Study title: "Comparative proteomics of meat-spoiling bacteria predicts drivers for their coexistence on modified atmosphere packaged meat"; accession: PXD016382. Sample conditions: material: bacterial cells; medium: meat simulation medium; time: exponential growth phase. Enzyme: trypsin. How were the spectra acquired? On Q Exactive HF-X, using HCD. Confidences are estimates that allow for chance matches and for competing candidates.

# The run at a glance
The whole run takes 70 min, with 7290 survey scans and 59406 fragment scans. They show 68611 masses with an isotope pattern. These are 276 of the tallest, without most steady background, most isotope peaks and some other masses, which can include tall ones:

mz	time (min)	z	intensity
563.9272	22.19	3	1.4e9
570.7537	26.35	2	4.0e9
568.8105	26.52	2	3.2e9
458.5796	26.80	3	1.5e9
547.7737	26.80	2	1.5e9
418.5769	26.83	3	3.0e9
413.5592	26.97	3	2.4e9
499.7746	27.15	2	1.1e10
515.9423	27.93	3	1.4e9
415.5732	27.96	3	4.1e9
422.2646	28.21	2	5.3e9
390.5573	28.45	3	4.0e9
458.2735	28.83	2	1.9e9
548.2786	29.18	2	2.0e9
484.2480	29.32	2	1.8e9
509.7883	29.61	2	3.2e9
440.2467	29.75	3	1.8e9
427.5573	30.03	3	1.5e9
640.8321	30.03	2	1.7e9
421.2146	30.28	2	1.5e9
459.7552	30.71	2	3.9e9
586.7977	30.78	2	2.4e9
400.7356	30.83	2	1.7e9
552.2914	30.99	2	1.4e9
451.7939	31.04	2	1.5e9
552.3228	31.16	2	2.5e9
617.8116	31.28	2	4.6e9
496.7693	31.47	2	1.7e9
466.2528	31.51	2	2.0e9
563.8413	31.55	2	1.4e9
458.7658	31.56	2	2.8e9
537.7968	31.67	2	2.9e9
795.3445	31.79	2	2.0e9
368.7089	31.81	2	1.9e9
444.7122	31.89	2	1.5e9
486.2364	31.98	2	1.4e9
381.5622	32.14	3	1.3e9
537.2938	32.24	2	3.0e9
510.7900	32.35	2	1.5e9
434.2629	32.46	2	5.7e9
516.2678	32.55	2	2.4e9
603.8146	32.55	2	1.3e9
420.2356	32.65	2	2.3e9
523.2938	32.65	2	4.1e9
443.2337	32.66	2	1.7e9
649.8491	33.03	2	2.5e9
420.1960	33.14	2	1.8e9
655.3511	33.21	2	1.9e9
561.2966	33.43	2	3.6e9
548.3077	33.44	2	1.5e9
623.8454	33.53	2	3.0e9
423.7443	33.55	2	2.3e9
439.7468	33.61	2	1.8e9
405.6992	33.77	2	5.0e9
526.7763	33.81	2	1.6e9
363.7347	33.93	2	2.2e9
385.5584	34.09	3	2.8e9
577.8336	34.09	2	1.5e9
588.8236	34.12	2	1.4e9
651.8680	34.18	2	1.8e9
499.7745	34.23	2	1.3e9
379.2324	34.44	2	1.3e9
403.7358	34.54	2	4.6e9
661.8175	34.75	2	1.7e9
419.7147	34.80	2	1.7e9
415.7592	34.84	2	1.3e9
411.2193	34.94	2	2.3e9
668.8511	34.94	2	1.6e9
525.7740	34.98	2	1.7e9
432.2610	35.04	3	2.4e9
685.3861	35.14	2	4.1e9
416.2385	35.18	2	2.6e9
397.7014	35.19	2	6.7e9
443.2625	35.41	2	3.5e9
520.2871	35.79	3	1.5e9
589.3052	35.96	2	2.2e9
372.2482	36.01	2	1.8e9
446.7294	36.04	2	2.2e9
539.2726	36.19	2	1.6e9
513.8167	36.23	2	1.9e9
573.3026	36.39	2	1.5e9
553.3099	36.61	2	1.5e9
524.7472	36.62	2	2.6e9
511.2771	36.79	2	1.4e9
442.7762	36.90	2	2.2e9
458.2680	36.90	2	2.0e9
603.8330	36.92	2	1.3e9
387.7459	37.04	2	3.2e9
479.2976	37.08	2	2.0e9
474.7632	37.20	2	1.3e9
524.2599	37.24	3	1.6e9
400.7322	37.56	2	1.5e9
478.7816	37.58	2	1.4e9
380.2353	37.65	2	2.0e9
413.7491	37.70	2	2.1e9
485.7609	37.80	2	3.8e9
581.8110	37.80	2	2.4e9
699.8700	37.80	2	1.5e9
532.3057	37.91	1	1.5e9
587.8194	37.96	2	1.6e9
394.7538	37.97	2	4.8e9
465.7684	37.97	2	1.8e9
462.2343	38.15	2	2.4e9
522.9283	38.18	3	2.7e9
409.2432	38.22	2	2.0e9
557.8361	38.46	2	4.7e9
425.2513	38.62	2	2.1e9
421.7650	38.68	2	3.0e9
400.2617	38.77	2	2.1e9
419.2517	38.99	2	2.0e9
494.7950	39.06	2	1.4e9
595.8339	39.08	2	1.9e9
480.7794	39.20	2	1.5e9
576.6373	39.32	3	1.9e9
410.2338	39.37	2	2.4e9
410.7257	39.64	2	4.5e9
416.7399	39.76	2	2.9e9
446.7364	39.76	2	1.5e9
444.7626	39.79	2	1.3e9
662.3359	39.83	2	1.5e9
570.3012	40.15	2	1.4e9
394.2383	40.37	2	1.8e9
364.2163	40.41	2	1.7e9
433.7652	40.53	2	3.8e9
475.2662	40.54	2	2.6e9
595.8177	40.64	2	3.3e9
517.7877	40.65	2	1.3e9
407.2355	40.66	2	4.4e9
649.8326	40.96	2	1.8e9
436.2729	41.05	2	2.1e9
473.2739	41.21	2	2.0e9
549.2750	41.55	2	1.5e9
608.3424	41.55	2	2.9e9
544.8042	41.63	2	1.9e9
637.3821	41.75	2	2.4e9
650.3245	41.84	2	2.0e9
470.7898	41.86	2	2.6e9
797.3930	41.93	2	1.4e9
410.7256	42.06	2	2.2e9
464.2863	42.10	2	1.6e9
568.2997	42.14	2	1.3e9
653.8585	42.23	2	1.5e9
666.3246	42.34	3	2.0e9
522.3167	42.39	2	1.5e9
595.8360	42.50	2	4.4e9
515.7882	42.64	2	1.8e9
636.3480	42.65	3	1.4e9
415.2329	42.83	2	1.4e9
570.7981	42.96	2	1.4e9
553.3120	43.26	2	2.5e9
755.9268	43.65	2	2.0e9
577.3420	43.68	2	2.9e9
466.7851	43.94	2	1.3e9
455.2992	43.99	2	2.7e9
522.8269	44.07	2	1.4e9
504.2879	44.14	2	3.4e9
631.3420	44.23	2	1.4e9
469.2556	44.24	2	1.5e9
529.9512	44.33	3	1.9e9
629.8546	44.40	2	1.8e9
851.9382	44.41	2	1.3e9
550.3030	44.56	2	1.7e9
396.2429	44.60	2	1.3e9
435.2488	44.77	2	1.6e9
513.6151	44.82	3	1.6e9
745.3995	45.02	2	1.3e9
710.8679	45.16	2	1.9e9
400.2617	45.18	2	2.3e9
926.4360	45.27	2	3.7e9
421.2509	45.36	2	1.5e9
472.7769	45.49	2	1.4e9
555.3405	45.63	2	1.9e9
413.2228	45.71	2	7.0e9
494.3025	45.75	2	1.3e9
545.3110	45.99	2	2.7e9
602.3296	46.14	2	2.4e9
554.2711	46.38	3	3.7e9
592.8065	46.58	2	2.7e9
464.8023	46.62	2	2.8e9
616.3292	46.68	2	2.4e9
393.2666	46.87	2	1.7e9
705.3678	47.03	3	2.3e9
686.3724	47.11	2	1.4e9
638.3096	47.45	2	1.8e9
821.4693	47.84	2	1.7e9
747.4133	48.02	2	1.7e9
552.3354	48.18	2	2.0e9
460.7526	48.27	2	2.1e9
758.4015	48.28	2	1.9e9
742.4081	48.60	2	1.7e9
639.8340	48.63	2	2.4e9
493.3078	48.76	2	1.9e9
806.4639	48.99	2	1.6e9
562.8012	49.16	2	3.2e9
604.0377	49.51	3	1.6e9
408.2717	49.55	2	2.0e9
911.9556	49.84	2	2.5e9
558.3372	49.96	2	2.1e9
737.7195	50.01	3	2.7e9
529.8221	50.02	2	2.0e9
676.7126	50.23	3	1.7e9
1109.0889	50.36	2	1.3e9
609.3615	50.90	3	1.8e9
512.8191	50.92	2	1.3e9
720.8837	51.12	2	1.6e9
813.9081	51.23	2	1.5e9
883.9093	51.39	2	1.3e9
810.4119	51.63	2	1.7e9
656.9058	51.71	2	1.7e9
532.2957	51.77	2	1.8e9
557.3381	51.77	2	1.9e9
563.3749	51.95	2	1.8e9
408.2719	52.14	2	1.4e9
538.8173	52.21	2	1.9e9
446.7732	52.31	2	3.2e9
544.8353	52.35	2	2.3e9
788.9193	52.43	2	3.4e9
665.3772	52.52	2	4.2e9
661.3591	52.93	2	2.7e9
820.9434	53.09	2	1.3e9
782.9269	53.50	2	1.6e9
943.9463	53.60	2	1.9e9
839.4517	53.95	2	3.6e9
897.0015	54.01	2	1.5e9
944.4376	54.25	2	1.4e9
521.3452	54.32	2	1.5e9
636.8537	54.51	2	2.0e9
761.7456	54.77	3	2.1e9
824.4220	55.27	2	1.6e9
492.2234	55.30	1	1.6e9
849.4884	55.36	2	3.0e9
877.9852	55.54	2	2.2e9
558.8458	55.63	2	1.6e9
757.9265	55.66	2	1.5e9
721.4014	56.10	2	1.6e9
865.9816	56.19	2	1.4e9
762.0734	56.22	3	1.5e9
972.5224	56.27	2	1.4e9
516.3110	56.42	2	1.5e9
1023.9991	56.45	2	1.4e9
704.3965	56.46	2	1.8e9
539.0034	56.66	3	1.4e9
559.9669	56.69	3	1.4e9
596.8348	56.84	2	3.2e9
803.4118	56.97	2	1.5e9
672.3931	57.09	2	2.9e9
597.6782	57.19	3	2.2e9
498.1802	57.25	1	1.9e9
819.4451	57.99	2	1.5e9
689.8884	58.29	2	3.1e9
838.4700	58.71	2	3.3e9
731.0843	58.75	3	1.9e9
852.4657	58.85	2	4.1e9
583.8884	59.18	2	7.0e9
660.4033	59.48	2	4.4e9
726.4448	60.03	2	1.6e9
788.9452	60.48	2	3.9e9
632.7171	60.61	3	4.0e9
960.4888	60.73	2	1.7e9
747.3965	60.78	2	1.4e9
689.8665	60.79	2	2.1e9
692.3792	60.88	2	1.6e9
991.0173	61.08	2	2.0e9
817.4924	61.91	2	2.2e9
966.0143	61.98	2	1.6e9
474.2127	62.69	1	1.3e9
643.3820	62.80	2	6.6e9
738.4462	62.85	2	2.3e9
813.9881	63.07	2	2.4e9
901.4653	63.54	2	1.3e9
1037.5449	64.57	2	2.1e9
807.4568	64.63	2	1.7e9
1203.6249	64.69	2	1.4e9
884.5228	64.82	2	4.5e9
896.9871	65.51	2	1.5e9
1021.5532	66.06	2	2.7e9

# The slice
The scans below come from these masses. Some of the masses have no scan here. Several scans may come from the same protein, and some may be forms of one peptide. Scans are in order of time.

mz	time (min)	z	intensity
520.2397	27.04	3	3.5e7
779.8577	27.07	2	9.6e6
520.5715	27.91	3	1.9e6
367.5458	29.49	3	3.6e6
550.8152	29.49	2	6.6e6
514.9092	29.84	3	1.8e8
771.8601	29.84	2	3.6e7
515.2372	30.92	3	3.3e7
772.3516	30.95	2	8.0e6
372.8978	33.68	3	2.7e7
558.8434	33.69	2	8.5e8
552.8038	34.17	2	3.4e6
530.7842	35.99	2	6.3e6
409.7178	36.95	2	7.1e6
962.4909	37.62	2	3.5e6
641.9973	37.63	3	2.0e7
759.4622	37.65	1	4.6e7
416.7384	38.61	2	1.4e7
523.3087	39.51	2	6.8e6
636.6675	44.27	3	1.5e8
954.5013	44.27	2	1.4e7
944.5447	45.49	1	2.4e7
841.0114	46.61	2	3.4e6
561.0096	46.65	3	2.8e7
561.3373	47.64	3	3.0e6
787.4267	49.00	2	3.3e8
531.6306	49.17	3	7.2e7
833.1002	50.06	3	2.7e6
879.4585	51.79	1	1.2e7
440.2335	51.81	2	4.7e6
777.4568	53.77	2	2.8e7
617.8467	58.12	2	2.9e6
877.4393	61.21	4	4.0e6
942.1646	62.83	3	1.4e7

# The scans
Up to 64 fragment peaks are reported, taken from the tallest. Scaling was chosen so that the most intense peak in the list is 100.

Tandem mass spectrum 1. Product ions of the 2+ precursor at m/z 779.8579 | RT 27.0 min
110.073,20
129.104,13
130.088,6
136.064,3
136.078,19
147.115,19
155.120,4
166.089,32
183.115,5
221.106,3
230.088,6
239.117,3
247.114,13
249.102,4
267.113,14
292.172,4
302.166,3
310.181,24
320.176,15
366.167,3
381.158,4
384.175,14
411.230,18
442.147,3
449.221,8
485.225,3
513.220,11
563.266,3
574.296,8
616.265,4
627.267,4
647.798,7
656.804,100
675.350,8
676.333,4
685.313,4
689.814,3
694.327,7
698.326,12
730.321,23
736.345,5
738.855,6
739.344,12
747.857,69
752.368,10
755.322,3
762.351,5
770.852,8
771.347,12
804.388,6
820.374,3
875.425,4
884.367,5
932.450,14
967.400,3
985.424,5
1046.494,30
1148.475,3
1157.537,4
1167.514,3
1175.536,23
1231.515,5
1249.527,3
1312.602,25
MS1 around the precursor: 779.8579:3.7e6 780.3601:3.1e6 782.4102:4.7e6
Best hit: VM(ox)HENGAETYTYK, very strong, 99%
Peak identities:
* 147.115 = y_1
* 310.181 = y_2
* 411.230 = y_3
* 574.296 = y_4
* 675.350 = y_5
* 804.388 = y_6
* 875.425 = y_7
* 932.450 = y_8
* 1046.494 = y_9
* 1175.536 = y_10
* 1312.602 = y_11
* 656.804 = y_11 2+
* 730.321 = y_12 2+
* 247.114 = b_2
* 384.175 = b_3
* 513.220 = b_4
* 627.267 = b_5
* 755.322 = b_7
* 884.367 = b_8
* 985.424 = b_9
* 1148.475 = b_10
* 1249.527 = b_11
* 129.104 = y_1-H2O
* 130.088 = y_1-NH3
* 292.172 = y_2-H2O
* 1157.537 = y_10-H2O
* 647.798 = y_11-H2O 2+
* 698.326 = y_12-CH4SO 2+
* 183.115 = b_2-CH4SO
* 320.176 = b_3-CH4SO
* 366.167 = b_3-H2O
* 449.221 = b_4-CH4SO
* 563.266 = b_5-CH4SO
* 820.374 = b_8-CH4SO
* 967.400 = b_9-H2O
* 1231.515 = b_11-H2O
* 616.265 = b_11-H2O 2+
* 485.225 = a_4
* 747.857 = precursor-CH4SO 2+
* 770.852 = precursor-H2O 2+
* 771.347 = precursor-NH3 2+
* 239.117 = int HE-CO
* 249.102 = int HE-H2O
* 267.113 = int HE
* 381.158 = int HEN
* 110.073 = imm(H)
* 136.078 = imm(Y)

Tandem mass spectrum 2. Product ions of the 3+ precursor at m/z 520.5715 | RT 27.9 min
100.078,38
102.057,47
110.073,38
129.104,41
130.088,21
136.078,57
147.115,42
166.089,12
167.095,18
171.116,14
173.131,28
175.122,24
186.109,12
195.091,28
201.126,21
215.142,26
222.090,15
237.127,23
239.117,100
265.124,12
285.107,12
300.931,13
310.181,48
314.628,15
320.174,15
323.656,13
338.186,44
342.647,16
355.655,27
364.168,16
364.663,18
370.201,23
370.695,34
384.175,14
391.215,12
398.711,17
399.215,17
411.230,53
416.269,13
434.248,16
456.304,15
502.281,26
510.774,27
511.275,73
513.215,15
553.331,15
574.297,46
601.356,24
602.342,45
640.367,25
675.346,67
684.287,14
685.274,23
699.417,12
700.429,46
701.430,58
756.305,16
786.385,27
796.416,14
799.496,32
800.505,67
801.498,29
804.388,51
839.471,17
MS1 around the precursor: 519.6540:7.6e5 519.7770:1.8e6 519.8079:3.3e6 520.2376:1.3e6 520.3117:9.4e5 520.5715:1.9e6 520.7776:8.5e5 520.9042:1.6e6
Against scan 1, the neutral mass is about 0.99 Da heavier. Recurring here: that scan's b_3, b_4, y_1, y_2, y_3, y_4, y_5 and y_6. Shifted by that mass: scan 1's b_7 to 756.305.
Best hit: VM(ox)HEN(deam)GAETYTYK, moderate, 80%; VM(ox)HENGAETYTYK selected as M+1, very weak, 10%
Peak identities under the best match:
* 147.115 = y_1
* 310.181 = y_2
* 411.230 = y_3
* 574.297 = y_4
* 675.346 = y_5
* 804.388 = y_6
* 384.175 = b_3
* 513.215 = b_4
* 314.628 = b_5 2+
* 685.274 = b_6
* 756.305 = b_7
* 129.104 = y_1-H2O
* 130.088 = y_1-NH3
* 786.385 = y_6-H2O
* 102.057 = imm(E)
* 110.073 = imm(H)
* 136.078 = imm(Y)

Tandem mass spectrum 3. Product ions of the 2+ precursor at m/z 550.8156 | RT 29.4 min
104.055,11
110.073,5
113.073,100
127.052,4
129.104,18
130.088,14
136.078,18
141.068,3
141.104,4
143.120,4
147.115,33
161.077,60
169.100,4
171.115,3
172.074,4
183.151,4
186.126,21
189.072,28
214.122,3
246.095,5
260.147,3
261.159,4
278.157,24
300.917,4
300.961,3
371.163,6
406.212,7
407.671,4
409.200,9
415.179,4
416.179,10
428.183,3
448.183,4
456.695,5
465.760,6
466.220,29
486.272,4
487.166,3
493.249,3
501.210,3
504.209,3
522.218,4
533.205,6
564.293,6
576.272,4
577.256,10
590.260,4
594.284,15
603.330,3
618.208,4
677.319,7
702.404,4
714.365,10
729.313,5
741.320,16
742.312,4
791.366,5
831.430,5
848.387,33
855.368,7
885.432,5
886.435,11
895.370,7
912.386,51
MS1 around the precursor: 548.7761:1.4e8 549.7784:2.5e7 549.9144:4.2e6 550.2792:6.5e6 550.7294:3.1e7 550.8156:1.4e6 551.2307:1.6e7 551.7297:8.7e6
Best hit: GLVEVDKQGR, weak, 55%
Peak identities:
* 603.330 = y_5
* 831.430 = y_7
* 465.760 = y_8 2+
* 171.115 = b_2
* 143.120 = a_2

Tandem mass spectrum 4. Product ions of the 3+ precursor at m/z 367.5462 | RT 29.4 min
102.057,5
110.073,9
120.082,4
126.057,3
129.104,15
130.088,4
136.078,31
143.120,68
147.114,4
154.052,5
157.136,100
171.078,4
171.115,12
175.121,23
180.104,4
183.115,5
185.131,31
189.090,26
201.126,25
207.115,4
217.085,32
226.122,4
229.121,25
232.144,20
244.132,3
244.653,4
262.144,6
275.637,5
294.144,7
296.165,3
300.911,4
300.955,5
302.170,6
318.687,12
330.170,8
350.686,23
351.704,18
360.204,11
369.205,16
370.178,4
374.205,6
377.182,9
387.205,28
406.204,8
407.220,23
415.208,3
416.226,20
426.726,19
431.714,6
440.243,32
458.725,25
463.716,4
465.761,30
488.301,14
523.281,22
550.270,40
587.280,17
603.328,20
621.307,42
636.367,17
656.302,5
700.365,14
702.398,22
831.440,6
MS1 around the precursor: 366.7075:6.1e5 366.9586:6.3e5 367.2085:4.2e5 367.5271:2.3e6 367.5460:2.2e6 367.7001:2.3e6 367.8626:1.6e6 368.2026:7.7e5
Best hit: GLVEVDKQGR, very strong, 99%
Peak identities:
* 175.121 = y_1
* 232.144 = y_2
* 360.204 = y_3
* 488.301 = y_4
* 244.653 = y_4 2+
* 603.328 = y_5
* 302.170 = y_5 2+
* 702.398 = y_6
* 351.704 = y_6 2+
* 831.440 = y_7
* 416.226 = y_7 2+
* 465.761 = y_8 2+
* 171.115 = b_2
* 407.220 = y_7-H2O 2+
* 143.120 = a_2
* 102.057 = imm(E)
Likely also present: ALSELM(ox)AHGR [z=3] - b_2 185.131, y_3 369.205, y_4 440.243, y_5 587.280, y_6 700.365

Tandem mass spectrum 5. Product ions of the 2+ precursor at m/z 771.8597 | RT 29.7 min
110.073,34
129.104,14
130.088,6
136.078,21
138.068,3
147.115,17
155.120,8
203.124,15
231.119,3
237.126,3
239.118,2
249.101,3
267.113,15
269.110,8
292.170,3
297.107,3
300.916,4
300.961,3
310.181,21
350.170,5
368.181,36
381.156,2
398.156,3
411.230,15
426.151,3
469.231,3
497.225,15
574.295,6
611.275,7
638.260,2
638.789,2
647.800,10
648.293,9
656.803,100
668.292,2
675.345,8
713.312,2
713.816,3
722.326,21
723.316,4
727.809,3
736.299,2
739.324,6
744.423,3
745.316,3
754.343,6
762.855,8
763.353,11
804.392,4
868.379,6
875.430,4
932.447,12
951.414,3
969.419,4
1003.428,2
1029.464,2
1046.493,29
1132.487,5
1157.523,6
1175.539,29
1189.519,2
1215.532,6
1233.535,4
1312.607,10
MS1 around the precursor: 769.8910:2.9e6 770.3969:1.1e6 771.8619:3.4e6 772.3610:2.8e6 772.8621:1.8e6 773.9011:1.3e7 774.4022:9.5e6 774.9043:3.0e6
Against scan 1, this peptide measures about 16.00 Da lighter. The peaks in common include that scan's y_5, y_6, y_7, y_8, y_9, y_10, y_11 and y_11 2+. Moved by the same mass: scan 1's b_2 to 231.119, b_3 to 368.181, b_4 to 497.225, b_5 to 611.275, b_7 to 739.324.
Best hit: VMHENGAETYTYK, very strong, 99%
Peak identities:
* 147.115 = y_1
* 310.181 = y_2
* 411.230 = y_3
* 574.295 = y_4
* 675.345 = y_5
* 804.392 = y_6
* 875.430 = y_7
* 932.447 = y_8
* 1046.493 = y_9
* 1175.539 = y_10
* 1312.607 = y_11
* 656.803 = y_11 2+
* 722.326 = y_12 2+
* 231.119 = b_2
* 368.181 = b_3
* 497.225 = b_4
* 611.275 = b_5
* 668.292 = b_6
* 739.324 = b_7
* 868.379 = b_8
* 969.419 = b_9
* 1132.487 = b_10
* 1233.535 = b_11
* 129.104 = y_1-H2O
* 130.088 = y_1-NH3
* 292.170 = y_2-H2O
* 1029.464 = y_9-NH3
* 1157.523 = y_10-H2O
* 647.800 = y_11-H2O 2+
* 648.293 = y_11-NH3 2+
* 713.312 = y_12-H2O 2+
* 713.816 = y_12-NH3 2+
* 350.170 = b_3-H2O
* 951.414 = b_9-H2O
* 1215.532 = b_11-H2O
* 203.124 = a_2
* 469.231 = a_4
* 762.855 = precursor-H2O 2+
* 763.353 = precursor-NH3 2+
* 239.118 = int HE-CO
* 249.101 = int HE-H2O
* 267.113 = int HE
* 269.110 = int MH
* 381.156 = int HEN
* 398.156 = int MHE
* 110.073 = imm(H)
* 136.078 = imm(Y)

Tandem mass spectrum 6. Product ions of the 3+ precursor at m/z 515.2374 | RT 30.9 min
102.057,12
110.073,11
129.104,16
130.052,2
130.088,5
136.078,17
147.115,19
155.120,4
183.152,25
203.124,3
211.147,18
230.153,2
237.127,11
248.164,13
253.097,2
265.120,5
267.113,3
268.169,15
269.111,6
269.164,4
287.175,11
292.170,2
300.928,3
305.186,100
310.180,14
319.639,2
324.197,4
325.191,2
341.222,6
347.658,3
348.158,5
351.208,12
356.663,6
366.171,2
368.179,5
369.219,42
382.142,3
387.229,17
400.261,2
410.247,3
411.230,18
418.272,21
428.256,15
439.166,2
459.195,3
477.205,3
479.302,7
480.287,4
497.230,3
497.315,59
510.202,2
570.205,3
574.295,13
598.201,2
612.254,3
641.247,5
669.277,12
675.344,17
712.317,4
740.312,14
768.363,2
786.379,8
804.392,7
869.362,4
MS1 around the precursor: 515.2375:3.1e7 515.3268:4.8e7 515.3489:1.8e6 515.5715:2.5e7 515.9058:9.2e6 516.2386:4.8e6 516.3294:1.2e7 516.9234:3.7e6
Relative to scan 5, the neutral mass is about 0.99 Da heavier. Shared peaks include scan 5's b_3, b_4, y_1, y_2, y_3, y_4, y_5 and y_6. Shifted by that mass: scan 5's b_5 to 612.254, b_6 to 669.277, b_7 to 740.312, b_8 to 869.362.
Best hit: VMHEN(deam)GAETYTYK, very strong, 98%
Peak identities:
* 147.115 = y_1
* 310.180 = y_2
* 411.230 = y_3
* 574.295 = y_4
* 675.344 = y_5
* 804.392 = y_6
* 368.179 = b_3
* 497.230 = b_4
* 612.254 = b_5
* 669.277 = b_6
* 740.312 = b_7
* 869.362 = b_8
* 129.104 = y_1-H2O
* 130.088 = y_1-NH3
* 292.170 = y_2-H2O
* 786.379 = y_6-H2O
* 203.124 = a_2
* 712.317 = a_7
* 348.158 = int TYT-H2O
* 366.171 = int TYT
* 382.142 = int HEN(deam)
* 439.166 = int HEN(deam)G
* 102.057 = imm(E)
* 110.073 = imm(H)
* 136.078 = imm(Y)

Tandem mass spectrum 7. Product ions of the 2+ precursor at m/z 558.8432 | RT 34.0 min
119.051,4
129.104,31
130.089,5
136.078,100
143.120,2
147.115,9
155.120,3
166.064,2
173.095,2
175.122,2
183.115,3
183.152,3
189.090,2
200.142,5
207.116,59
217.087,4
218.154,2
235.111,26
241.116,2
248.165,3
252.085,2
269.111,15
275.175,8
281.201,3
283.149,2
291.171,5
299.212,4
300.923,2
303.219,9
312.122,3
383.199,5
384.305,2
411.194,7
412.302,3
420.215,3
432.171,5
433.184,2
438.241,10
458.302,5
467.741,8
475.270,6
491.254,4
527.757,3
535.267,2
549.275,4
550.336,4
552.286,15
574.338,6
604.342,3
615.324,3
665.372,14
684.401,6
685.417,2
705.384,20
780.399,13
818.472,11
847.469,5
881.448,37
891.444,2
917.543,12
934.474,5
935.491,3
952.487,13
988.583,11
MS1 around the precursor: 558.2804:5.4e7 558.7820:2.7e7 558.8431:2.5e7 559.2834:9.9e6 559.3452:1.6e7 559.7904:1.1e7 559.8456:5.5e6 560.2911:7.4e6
Best hit: KAVITLAEGSK, very strong, 99%
Peak identities:
* 147.115 = y_1
* 291.171 = y_3
* 420.215 = y_4
* 491.254 = y_5
* 604.342 = y_6
* 705.384 = y_7
* 818.472 = y_8
* 917.543 = y_9
* 988.583 = y_10
* 200.142 = b_2
* 299.212 = b_3
* 412.302 = b_4
* 129.104 = y_1-H2O
* 130.089 = y_1-NH3
* 183.115 = b_2-NH3
* 281.201 = b_3-H2O
* 384.305 = a_4

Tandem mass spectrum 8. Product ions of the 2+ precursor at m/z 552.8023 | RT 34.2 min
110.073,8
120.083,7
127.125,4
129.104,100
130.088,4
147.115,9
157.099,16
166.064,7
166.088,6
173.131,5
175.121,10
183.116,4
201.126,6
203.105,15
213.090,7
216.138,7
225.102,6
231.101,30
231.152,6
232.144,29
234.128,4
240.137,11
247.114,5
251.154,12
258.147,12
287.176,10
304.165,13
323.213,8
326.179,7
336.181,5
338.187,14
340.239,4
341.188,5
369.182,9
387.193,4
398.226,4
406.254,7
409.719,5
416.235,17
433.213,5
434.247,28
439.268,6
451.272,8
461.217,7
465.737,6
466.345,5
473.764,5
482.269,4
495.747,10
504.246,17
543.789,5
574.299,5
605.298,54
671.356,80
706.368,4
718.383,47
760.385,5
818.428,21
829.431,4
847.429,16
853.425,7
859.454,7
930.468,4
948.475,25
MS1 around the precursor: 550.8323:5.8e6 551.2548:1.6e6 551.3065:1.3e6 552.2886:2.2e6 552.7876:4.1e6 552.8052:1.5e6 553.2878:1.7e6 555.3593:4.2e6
Best hit: ASKFPLGGN(deam)GR, strong, 95%
Peak identities:
* 175.121 = y_1
* 232.144 = y_2
* 461.217 = y_5
* 574.299 = y_6
* 671.356 = y_7
* 336.181 = y_7 2+
* 818.428 = y_8
* 409.719 = y_8 2+
* 473.764 = y_9 2+
* 287.176 = b_3
* 434.247 = b_4
* 416.235 = b_4-H2O
* 120.083 = imm(F)

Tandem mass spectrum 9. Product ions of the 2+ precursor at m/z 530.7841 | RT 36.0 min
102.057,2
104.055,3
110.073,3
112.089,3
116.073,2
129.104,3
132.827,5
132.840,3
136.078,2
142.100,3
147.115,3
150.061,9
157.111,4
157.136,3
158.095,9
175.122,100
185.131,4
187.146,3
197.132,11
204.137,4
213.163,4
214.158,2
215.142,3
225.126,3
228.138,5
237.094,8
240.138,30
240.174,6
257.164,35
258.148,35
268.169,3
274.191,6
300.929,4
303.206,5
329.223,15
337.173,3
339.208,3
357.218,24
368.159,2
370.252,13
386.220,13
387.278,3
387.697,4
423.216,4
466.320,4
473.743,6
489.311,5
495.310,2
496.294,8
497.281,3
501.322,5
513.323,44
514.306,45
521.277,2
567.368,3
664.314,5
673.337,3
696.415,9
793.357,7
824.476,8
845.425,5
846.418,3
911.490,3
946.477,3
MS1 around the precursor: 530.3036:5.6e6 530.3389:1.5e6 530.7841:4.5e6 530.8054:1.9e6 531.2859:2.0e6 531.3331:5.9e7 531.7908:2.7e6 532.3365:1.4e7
Best hit: no reliable match

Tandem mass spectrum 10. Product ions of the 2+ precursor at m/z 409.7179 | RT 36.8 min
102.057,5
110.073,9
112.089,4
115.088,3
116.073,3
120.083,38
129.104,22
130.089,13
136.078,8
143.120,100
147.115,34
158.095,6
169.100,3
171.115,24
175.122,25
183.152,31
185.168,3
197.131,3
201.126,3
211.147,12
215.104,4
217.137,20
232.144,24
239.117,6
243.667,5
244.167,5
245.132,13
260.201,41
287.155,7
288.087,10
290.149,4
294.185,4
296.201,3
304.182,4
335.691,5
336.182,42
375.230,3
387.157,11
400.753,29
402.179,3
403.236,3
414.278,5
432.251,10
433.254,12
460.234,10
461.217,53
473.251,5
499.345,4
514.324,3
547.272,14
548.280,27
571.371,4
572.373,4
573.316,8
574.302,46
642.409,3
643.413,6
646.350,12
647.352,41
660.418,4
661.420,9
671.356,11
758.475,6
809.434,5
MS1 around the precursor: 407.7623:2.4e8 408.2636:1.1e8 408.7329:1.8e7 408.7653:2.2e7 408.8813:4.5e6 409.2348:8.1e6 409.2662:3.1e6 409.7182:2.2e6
Against scan 8, this peptide measures about 286.17 Da lighter. Recurring here: scan 8's y_1, y_2, y_5, y_6, y_7 and y_7 2+.
Best hit: FPLGGN(deam)GR, strong, 95%
Peak identities:
* 175.122 = y_1
* 232.144 = y_2
* 461.217 = y_5
* 574.302 = y_6
* 671.356 = y_7
* 336.182 = y_7 2+
* 245.132 = b_2
* 158.095 = y_1-NH3
* 217.137 = a_2
* 112.089 = imm(R-NH3)
* 120.083 = imm(F)

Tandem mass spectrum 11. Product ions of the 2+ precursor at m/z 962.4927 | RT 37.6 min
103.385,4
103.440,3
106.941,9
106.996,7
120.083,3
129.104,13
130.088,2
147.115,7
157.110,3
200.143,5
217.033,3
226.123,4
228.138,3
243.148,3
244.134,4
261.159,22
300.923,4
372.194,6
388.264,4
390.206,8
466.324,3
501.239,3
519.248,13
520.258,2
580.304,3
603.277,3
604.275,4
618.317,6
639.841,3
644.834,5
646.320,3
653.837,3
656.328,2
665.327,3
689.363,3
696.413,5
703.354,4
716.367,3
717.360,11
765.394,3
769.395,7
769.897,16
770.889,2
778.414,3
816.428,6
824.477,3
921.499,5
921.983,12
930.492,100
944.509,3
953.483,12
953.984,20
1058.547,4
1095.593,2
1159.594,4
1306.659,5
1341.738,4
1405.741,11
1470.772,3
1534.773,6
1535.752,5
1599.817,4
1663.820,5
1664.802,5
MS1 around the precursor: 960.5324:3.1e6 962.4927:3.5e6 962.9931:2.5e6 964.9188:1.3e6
Best hit: RPVITEQSM(ox)TFVEENK, very strong, 99%
Peak identities:
* 147.115 = y_1
* 261.159 = y_2
* 390.206 = y_3
* 519.248 = y_4
* 618.317 = y_5
* 765.394 = y_6
* 466.324 = b_4
* 696.413 = b_6
* 824.477 = b_7
* 1058.547 = b_9
* 1159.594 = b_10
* 580.304 = b_10 2+
* 1306.659 = b_11
* 653.837 = b_11 2+
* 1405.741 = b_12
* 1534.773 = b_13
* 1663.820 = b_14
* 129.104 = y_1-H2O
* 130.088 = y_1-NH3
* 243.148 = y_2-H2O
* 244.134 = y_2-NH3
* 372.194 = y_3-H2O
* 501.239 = y_4-H2O
* 1095.593 = b_10-CH4SO
* 644.834 = b_11-H2O 2+
* 1341.738 = b_12-CH4SO
* 1470.772 = b_13-CH4SO
* 1599.817 = b_14-CH4SO
* 930.492 = precursor-CH4SO 2+
* 953.483 = precursor-H2O 2+
* 953.984 = precursor-NH3 2+
* 120.083 = imm(F)

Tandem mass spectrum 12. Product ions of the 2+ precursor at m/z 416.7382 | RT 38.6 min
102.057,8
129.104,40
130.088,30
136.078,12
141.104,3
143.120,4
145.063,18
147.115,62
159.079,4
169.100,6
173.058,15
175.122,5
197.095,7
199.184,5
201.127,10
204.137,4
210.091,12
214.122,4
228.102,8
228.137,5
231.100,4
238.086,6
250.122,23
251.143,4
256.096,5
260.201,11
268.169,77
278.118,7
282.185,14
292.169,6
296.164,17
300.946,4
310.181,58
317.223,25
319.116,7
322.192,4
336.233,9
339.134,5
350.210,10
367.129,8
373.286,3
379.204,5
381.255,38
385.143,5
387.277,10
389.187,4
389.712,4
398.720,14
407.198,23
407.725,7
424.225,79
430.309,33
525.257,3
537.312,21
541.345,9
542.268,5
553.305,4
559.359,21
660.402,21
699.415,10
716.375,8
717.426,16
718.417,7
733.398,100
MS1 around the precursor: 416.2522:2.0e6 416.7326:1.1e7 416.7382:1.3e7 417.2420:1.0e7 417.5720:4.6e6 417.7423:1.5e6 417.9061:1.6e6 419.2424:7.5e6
Best hit: VN(-nh3)VLNYK, moderate, 70%
Peak identities:
* 147.115 = y_1
* 310.181 = y_2
* 424.225 = y_3
* 537.312 = y_4
* 733.398 = y_6
* 197.095 = b_2
* 296.164 = b_3
* 129.104 = y_1-H2O
* 130.088 = y_1-NH3
* 292.169 = y_2-H2O
* 407.198 = y_3-NH3
* 716.375 = y_6-NH3
* 169.100 = a_2
* 268.169 = a_3
* 228.137 = int LN
* 250.122 = int NY-CO
* 278.118 = int NY
* 136.078 = imm(Y)

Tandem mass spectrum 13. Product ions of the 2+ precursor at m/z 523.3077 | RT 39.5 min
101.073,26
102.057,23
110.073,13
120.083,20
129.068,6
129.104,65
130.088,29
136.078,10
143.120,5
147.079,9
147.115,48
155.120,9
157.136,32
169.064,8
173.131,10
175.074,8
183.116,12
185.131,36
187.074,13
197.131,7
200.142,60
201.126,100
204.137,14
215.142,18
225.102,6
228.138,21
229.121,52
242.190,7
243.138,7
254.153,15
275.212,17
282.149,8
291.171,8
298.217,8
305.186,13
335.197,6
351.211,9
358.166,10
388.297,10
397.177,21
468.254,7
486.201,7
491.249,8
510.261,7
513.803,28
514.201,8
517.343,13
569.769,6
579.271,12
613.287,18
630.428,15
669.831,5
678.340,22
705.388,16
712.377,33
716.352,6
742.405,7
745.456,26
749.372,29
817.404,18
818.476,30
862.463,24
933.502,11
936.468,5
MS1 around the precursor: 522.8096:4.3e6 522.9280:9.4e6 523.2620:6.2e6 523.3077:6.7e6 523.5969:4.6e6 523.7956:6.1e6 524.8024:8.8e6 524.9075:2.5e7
Compared with scan 7, the neutral mass is about 71.07 Da lighter. Recurring here: scan 7's y_1, y_3, y_5, y_7 and y_8. Shifted by that mass: that scan's b_2 to 129.068 (b_1 here), b_3 to 228.138 (b_2 here).
Best hit: (cam)-AVITLAEGSK, strong, 85%
Peak identities:
* 147.115 = y_1
* 291.171 = y_3
* 491.249 = y_5
* 705.388 = y_7
* 818.476 = y_8
* 129.068 = b_1
* 228.138 = b_2
* 129.104 = y_1-H2O
* 130.088 = y_1-NH3
* 101.073 = a_1
* 200.142 = a_2
* 102.057 = imm(E)
Likely also present: EGIDLEIKK [z=2] - b_2 187.074, y_2 275.212, y_3 388.297, y_4 517.343, y_5 630.428, y_6 745.456

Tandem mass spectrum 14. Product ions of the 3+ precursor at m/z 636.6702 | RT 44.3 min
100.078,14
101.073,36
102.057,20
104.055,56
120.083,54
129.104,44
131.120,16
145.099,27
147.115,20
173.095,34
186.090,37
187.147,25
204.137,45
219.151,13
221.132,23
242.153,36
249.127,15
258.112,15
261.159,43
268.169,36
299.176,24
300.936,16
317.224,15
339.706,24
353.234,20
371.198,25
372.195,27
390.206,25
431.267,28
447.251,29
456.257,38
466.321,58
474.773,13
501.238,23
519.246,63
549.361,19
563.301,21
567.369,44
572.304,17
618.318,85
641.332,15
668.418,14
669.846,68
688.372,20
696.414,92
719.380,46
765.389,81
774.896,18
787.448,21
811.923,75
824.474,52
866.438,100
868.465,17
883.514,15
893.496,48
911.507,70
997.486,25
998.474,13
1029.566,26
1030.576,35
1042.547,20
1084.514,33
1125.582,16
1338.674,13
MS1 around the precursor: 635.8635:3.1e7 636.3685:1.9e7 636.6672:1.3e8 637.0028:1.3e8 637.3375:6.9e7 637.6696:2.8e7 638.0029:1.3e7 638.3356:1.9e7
Compared with scan 11, the neutral mass is about 15.98 Da lighter. Recurring here: that scan's b_6, b_7, y_1, y_2, y_3, y_4, y_5 and y_6. Moved by the same mass, divided by the ion's charge: scan 11's b_9 to 1042.547, b_10 2+ to 572.304.
Best hit: RPVITEQSMTFVEENK, strong, 90%
Peak identities:
* 147.115 = y_1
* 261.159 = y_2
* 390.206 = y_3
* 519.246 = y_4
* 618.318 = y_5
* 765.389 = y_6
* 866.438 = y_7
* 997.486 = y_8
* 1084.514 = y_9
* 353.234 = b_3
* 466.321 = b_4
* 567.369 = b_5
* 696.414 = b_6
* 824.474 = b_7
* 911.507 = b_8
* 456.257 = b_8 2+
* 1042.547 = b_9
* 572.304 = b_10 2+
* 129.104 = y_1-H2O
* 372.195 = y_3-H2O
* 501.238 = y_4-H2O
* 549.361 = b_5-H2O
* 339.706 = b_6-H2O 2+
* 893.496 = b_8-H2O
* 447.251 = b_8-H2O 2+
* 1125.582 = b_10-H2O
* 563.301 = b_10-H2O 2+
* 668.418 = a_6
* 883.514 = a_8
* 221.132 = int TF-CO
* 249.127 = int TF
* 258.112 = int EQ
* 101.073 = imm(Q)
* 102.057 = imm(E)
* 104.055 = imm(M)
* 120.083 = imm(F)

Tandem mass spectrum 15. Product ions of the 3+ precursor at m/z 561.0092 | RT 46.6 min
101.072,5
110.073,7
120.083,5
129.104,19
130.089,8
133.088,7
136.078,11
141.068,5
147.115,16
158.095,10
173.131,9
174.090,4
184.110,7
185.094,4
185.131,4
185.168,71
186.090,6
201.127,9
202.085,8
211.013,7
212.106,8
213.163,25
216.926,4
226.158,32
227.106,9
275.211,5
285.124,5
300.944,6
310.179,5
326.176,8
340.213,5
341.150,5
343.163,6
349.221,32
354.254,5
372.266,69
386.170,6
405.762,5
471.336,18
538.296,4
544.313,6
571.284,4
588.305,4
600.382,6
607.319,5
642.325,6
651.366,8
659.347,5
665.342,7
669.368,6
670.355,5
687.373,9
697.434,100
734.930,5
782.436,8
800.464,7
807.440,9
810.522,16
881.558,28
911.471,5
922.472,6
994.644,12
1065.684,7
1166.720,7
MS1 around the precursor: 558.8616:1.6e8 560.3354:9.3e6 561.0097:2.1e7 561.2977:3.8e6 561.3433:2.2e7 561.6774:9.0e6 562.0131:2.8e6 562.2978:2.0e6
Best hit: VLNSTTALALPEVPKK, very strong, 99%
Peak identities:
* 147.115 = y_1
* 275.211 = y_2
* 372.266 = y_3
* 471.336 = y_4
* 600.382 = y_5
* 697.434 = y_6
* 349.221 = y_6 2+
* 810.522 = y_7
* 405.762 = y_7 2+
* 881.558 = y_8
* 994.644 = y_9
* 1065.684 = y_10
* 734.930 = y_14 2+
* 213.163 = b_2
* 687.373 = b_7
* 800.464 = b_8
* 129.104 = y_1-H2O
* 130.089 = y_1-NH3
* 354.254 = y_3-H2O
* 340.213 = y_6-H2O 2+
* 310.179 = b_3-NH3
* 669.368 = b_7-H2O
* 670.355 = b_7-NH3
* 185.168 = a_2
* 174.090 = int NS-CO
* 185.131 = int AL
* 202.085 = int NS
* 226.158 = int PK
* 227.106 = int PE
* 326.176 = int PEV

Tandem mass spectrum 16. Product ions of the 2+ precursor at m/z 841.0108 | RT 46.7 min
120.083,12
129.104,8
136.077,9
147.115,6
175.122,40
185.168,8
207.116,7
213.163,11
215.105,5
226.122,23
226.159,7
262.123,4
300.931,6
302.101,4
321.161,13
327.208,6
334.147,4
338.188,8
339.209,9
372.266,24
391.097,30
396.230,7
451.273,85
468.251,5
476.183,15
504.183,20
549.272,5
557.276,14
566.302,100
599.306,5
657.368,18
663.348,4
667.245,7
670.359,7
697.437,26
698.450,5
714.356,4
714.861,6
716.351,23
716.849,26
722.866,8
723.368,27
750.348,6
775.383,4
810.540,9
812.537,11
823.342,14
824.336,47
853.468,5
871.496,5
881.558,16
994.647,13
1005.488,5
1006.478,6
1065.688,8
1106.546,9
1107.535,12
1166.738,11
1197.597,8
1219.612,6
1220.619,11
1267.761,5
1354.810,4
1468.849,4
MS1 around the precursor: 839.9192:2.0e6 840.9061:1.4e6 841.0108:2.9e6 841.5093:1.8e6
Same neutral mass as scan 15, in a different charge state and at about the same time. Recurring here: that scan's b_2, y_1, y_3, y_6, y_8, y_9 and y_10.
Best hit: VLNSTTALALPEVPKK, very strong, 99%
Peak identities:
* 147.115 = y_1
* 372.266 = y_3
* 697.437 = y_6
* 881.558 = y_8
* 994.647 = y_9
* 1065.688 = y_10
* 1166.738 = y_11
* 1267.761 = y_12
* 1354.810 = y_13
* 1468.849 = y_14
* 213.163 = b_2
* 327.208 = b_3
* 871.496 = b_9
* 129.104 = y_1-H2O
* 396.230 = b_4-H2O
* 599.306 = b_6-NH3
* 670.359 = b_7-NH3
* 185.168 = a_2

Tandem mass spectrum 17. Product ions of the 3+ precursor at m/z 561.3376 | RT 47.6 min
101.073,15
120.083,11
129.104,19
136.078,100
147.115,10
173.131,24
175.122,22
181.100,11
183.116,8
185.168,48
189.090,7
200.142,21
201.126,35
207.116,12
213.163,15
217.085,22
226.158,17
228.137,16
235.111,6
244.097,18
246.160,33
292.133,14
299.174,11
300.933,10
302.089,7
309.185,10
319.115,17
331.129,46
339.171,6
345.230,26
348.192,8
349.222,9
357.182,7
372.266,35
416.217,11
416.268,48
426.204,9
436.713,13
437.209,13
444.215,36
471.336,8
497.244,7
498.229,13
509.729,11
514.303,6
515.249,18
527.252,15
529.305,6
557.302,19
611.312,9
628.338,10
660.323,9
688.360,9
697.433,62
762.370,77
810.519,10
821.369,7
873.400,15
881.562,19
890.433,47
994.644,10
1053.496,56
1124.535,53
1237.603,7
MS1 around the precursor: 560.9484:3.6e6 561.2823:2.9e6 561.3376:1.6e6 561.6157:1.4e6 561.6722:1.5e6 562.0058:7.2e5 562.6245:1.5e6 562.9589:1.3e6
Compared with scan 16, this peptide measures about 0.98 Da heavier. Shared peaks include that scan's b_2, y_1, y_3, y_6, y_8 and y_9.
Best hit: VLN(deam)STTALALPEVPKK, strong, 90%
Peak identities:
* 147.115 = y_1
* 372.266 = y_3
* 471.336 = y_4
* 697.433 = y_6
* 349.222 = y_6 2+
* 810.519 = y_7
* 881.562 = y_8
* 994.644 = y_9
* 213.163 = b_2
* 688.360 = b_7
* 129.104 = y_1-H2O
* 185.168 = a_2

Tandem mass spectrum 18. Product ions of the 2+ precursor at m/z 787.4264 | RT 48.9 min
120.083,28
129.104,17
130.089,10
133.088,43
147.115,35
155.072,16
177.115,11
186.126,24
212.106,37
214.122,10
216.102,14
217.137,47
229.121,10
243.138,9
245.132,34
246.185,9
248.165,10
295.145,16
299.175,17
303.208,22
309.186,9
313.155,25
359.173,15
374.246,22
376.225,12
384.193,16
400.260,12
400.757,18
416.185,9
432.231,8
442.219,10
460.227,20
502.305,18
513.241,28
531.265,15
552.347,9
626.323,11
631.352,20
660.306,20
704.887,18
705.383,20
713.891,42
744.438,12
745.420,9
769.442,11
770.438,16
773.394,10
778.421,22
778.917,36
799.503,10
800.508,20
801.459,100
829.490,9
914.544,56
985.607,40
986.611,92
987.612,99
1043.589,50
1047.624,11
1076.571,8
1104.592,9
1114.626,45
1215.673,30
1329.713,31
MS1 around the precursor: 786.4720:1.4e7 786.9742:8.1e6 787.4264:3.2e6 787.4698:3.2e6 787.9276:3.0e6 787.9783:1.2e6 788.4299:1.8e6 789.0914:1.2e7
Best hit: FPNTAEIGLEQAGVK, very strong, 99%
Peak identities:
* 147.115 = y_1
* 246.185 = y_2
* 303.208 = y_3
* 374.246 = y_4
* 502.305 = y_5
* 631.352 = y_6
* 744.438 = y_7
* 801.459 = y_8
* 914.544 = y_9
* 1043.589 = y_10
* 1114.626 = y_11
* 1215.673 = y_12
* 1329.713 = y_13
* 713.891 = y_14 2+
* 245.132 = b_2
* 359.173 = b_3
* 460.227 = b_4
* 531.265 = b_5
* 660.306 = b_6
* 773.394 = b_7
* 129.104 = y_1-H2O
* 130.089 = y_1-NH3
* 704.887 = y_14-H2O 2+
* 705.383 = y_14-NH3 2+
* 442.219 = b_4-H2O
* 217.137 = a_2
* 432.231 = a_4
* 778.421 = precursor-H2O 2+
* 778.917 = precursor-NH3 2+
* 212.106 = int PN
* 216.102 = int NT
* 243.138 = int EI
* 295.145 = int PNT-H2O
* 313.155 = int PNT
* 384.193 = int PNTA
* 416.185 = int NTAE
* 513.241 = int PNTAE
* 626.323 = int PNTAEI
* 120.083 = imm(F)

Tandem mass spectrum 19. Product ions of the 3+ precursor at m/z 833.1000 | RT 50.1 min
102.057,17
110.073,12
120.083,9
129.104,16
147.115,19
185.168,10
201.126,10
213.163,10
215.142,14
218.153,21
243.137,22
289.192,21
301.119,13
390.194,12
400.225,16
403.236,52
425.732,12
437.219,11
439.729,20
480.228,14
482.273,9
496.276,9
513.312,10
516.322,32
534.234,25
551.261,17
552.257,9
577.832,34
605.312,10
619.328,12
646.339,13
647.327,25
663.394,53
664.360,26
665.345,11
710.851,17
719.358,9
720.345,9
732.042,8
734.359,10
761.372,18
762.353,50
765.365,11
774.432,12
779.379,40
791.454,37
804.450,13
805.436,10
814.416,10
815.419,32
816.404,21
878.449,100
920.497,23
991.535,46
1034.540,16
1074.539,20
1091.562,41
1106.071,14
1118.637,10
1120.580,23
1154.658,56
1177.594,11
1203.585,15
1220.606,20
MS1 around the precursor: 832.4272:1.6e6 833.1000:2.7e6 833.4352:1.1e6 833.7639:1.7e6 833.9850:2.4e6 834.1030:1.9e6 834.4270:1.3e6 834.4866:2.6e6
Best hit: no confident match

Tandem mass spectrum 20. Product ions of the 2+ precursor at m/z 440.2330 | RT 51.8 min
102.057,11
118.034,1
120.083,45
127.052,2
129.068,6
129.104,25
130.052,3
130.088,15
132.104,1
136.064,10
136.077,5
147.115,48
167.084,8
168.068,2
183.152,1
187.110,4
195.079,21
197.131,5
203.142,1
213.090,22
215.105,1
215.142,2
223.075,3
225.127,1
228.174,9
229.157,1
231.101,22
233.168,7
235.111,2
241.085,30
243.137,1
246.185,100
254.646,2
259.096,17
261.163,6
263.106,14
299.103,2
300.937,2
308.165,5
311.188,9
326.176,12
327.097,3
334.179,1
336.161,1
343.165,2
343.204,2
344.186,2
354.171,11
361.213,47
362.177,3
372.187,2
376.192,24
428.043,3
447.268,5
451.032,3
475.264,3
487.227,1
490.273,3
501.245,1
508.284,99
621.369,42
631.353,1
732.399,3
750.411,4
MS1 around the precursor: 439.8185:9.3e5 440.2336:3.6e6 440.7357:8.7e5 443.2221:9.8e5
Best hit: EEIFDVK, very strong, 99%
Peak identities:
* 147.115 = y_1
* 246.185 = y_2
* 361.213 = y_3
* 508.284 = y_4
* 254.646 = y_4 2+
* 621.369 = y_5
* 311.188 = y_5 2+
* 750.411 = y_6
* 259.096 = b_2
* 129.104 = y_1-H2O
* 130.088 = y_1-NH3
* 228.174 = y_2-H2O
* 229.157 = y_2-NH3
* 343.204 = y_3-H2O
* 490.273 = y_4-H2O
* 732.399 = y_6-H2O
* 241.085 = b_2-H2O
* 354.171 = b_3-H2O
* 501.245 = b_4-H2O
* 102.057 = a_1
* 231.101 = a_2
* 344.186 = a_3
* 187.110 = int DV-CO
* 215.105 = int DV
* 215.142 = int EI-CO
* 225.127 = int EI-H2O
* 233.168 = int IF-CO
* 235.111 = int FD-CO
* 243.137 = int EI
* 261.163 = int IF
* 263.106 = int FD
* 362.177 = int FDV
* 376.192 = int IFD
* 475.264 = int IFDV
* 120.083 = imm(F)

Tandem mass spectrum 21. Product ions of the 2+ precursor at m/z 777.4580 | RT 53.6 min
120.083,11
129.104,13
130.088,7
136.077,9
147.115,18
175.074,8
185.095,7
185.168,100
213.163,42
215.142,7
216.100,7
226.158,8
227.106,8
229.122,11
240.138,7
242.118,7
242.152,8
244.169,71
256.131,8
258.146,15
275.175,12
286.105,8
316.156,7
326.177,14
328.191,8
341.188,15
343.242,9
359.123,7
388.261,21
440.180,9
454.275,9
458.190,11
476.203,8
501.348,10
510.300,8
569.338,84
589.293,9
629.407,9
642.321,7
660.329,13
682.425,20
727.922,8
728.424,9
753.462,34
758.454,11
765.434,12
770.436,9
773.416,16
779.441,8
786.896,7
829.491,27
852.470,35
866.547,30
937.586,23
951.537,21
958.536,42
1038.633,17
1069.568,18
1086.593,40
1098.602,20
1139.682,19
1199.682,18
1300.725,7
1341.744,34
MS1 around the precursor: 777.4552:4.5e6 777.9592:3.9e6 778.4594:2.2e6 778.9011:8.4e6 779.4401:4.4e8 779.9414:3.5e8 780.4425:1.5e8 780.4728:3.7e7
Relative to scan 17, this peptide measures about 128.09 Da lighter. Recurring here: that scan's b_2 and y_1. Moved by the same mass: that scan's y_3 to 244.169 (y_2 here), y_4 to 343.242 (y_3 here), y_6 to 569.338 (y_5 here), y_7 to 682.425 (y_6 here), y_8 to 753.462 (y_7 here).
Best hit: VLN(deam)STTALALPEVPK, very strong, 99%
Peak identities:
* 147.115 = y_1
* 244.169 = y_2
* 343.242 = y_3
* 569.338 = y_5
* 682.425 = y_6
* 753.462 = y_7
* 866.547 = y_8
* 937.586 = y_9
* 1038.633 = y_10
* 1139.682 = y_11
* 1341.744 = y_13
* 727.922 = y_14 2+
* 213.163 = b_2
* 328.191 = b_3
* 129.104 = y_1-H2O
* 130.088 = y_1-NH3
* 226.158 = y_2-H2O
* 454.275 = y_4-H2O
* 185.168 = a_2
* 227.106 = int PE
* 229.122 = int LN(deam)
* 316.156 = int LN(deam)S
* 326.177 = int PEV
* 728.424 = y_14 2+ isotope

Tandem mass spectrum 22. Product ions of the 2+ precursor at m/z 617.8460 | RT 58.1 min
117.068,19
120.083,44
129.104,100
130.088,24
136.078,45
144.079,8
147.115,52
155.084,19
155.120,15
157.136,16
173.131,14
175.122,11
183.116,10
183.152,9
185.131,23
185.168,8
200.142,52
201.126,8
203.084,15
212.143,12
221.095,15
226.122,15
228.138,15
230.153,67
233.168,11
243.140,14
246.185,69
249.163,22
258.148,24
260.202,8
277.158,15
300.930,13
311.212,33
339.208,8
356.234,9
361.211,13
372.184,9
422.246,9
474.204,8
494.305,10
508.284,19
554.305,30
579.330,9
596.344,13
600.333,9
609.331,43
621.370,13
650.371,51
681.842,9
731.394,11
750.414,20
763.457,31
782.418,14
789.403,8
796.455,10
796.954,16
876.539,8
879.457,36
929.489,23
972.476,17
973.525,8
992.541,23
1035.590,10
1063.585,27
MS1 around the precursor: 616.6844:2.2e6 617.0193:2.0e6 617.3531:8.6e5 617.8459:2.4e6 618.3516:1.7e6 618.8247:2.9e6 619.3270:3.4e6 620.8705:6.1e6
Compared with scan 20, this peptide measures about 355.23 Da heavier. Recurring here: that scan's y_1, y_2, y_3, y_4, y_5 and y_6.
Best hit: (carb)-KAIEEIFDVK, strong, 90%
Peak identities:
* 147.115 = y_1
* 246.185 = y_2
* 361.211 = y_3
* 508.284 = y_4
* 621.370 = y_5
* 750.414 = y_6
* 879.457 = y_7
* 992.541 = y_8
* 1063.585 = y_9
* 356.234 = b_3
* 129.104 = y_1-H2O
* 130.088 = y_1-NH3
* 226.122 = b_2-NH3
* 339.208 = b_3-NH3
* 972.476 = b_8-NH3
* 609.331 = precursor-NH3 2+
* 372.184 = int IEE
* 120.083 = imm(F)

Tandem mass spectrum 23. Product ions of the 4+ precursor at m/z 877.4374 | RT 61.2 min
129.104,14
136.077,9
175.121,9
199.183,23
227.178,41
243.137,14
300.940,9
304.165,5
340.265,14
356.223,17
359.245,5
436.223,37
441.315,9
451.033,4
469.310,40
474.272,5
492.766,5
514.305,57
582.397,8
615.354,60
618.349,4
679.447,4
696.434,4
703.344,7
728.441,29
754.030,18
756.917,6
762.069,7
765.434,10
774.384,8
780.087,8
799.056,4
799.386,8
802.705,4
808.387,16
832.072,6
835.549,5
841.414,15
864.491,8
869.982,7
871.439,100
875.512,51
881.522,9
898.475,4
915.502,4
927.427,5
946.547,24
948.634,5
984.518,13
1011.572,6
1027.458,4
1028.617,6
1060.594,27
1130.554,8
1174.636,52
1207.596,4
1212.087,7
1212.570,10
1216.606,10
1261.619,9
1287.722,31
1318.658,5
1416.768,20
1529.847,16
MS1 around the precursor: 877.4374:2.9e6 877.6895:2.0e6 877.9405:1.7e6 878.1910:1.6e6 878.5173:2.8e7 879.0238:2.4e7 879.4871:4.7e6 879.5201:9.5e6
Best hit: no peptide assigned

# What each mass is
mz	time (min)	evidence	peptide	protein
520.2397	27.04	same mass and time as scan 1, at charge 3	VM(ox)HENGAETYTYK	lpdA
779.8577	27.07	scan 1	VM(ox)HENGAETYTYK	lpdA
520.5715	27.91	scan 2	VM(ox)HEN(deam)GAETYTYK (uncertain)	lpdA
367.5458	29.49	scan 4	GLVEVDKQGR	lpdA
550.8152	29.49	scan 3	GLVEVDKQGR (uncertain)	lpdA, if the peptide is right
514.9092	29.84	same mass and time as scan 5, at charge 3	VMHENGAETYTYK	lpdA
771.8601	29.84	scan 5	VMHENGAETYTYK	lpdA
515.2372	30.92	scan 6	VMHEN(deam)GAETYTYK	lpdA
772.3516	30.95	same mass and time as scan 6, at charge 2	VMHEN(deam)GAETYTYK	lpdA
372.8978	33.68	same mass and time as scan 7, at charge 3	KAVITLAEGSK	rplW
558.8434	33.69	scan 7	KAVITLAEGSK	rplW
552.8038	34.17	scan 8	ASKFPLGGN(deam)GR	lpdA
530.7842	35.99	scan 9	not assigned	-
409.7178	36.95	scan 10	FPLGGN(deam)GR	lpdA
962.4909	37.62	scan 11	RPVITEQSM(ox)TFVEENK	rplW
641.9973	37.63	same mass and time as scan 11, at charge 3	RPVITEQSM(ox)TFVEENK	rplW
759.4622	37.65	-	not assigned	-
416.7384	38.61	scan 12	VN(-nh3)VLNYK (uncertain)	rplW, if the peptide is right
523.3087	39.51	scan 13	(cam)-AVITLAEGSK	rplW
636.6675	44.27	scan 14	RPVITEQSMTFVEENK	rplW
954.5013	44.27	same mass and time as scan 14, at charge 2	RPVITEQSMTFVEENK	rplW
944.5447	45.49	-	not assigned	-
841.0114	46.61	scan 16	VLNSTTALALPEVPKK	lpdA
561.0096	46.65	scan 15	VLNSTTALALPEVPKK	lpdA
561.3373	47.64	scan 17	VLN(deam)STTALALPEVPKK	lpdA
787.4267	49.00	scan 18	FPNTAEIGLEQAGVK	lpdA
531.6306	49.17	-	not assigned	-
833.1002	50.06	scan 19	not assigned	-
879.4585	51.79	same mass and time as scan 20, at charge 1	EEIFDVK	rplW
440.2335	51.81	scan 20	EEIFDVK	rplW
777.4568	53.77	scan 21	VLN(deam)STTALALPEVPK	lpdA
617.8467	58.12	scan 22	(carb)-KAIEEIFDVK	rplW
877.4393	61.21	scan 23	not assigned	-
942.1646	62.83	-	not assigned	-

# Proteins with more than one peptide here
- Scans 1, 2, 4, 5, 6, 8, 10, 15, 16, 17, 18 and 21: 7 peptides of Dihydrolipoyl dehydrogenase (lpdA, A0A1D2LH46). These scans cover residues 129-141, 163-178, 275-289, 294-303 and 377-387 of its 467 residues. Scan 3 may belong here too.
- Scans 7, 11, 13, 14, 20 and 22: 5 peptides of Large ribosomal subunit protein uL23 (rplW, A0A1D2LV84). These scans cover residues 9-24, 40-49 and 77-87 of its 94 residues. Scan 12 may belong here too.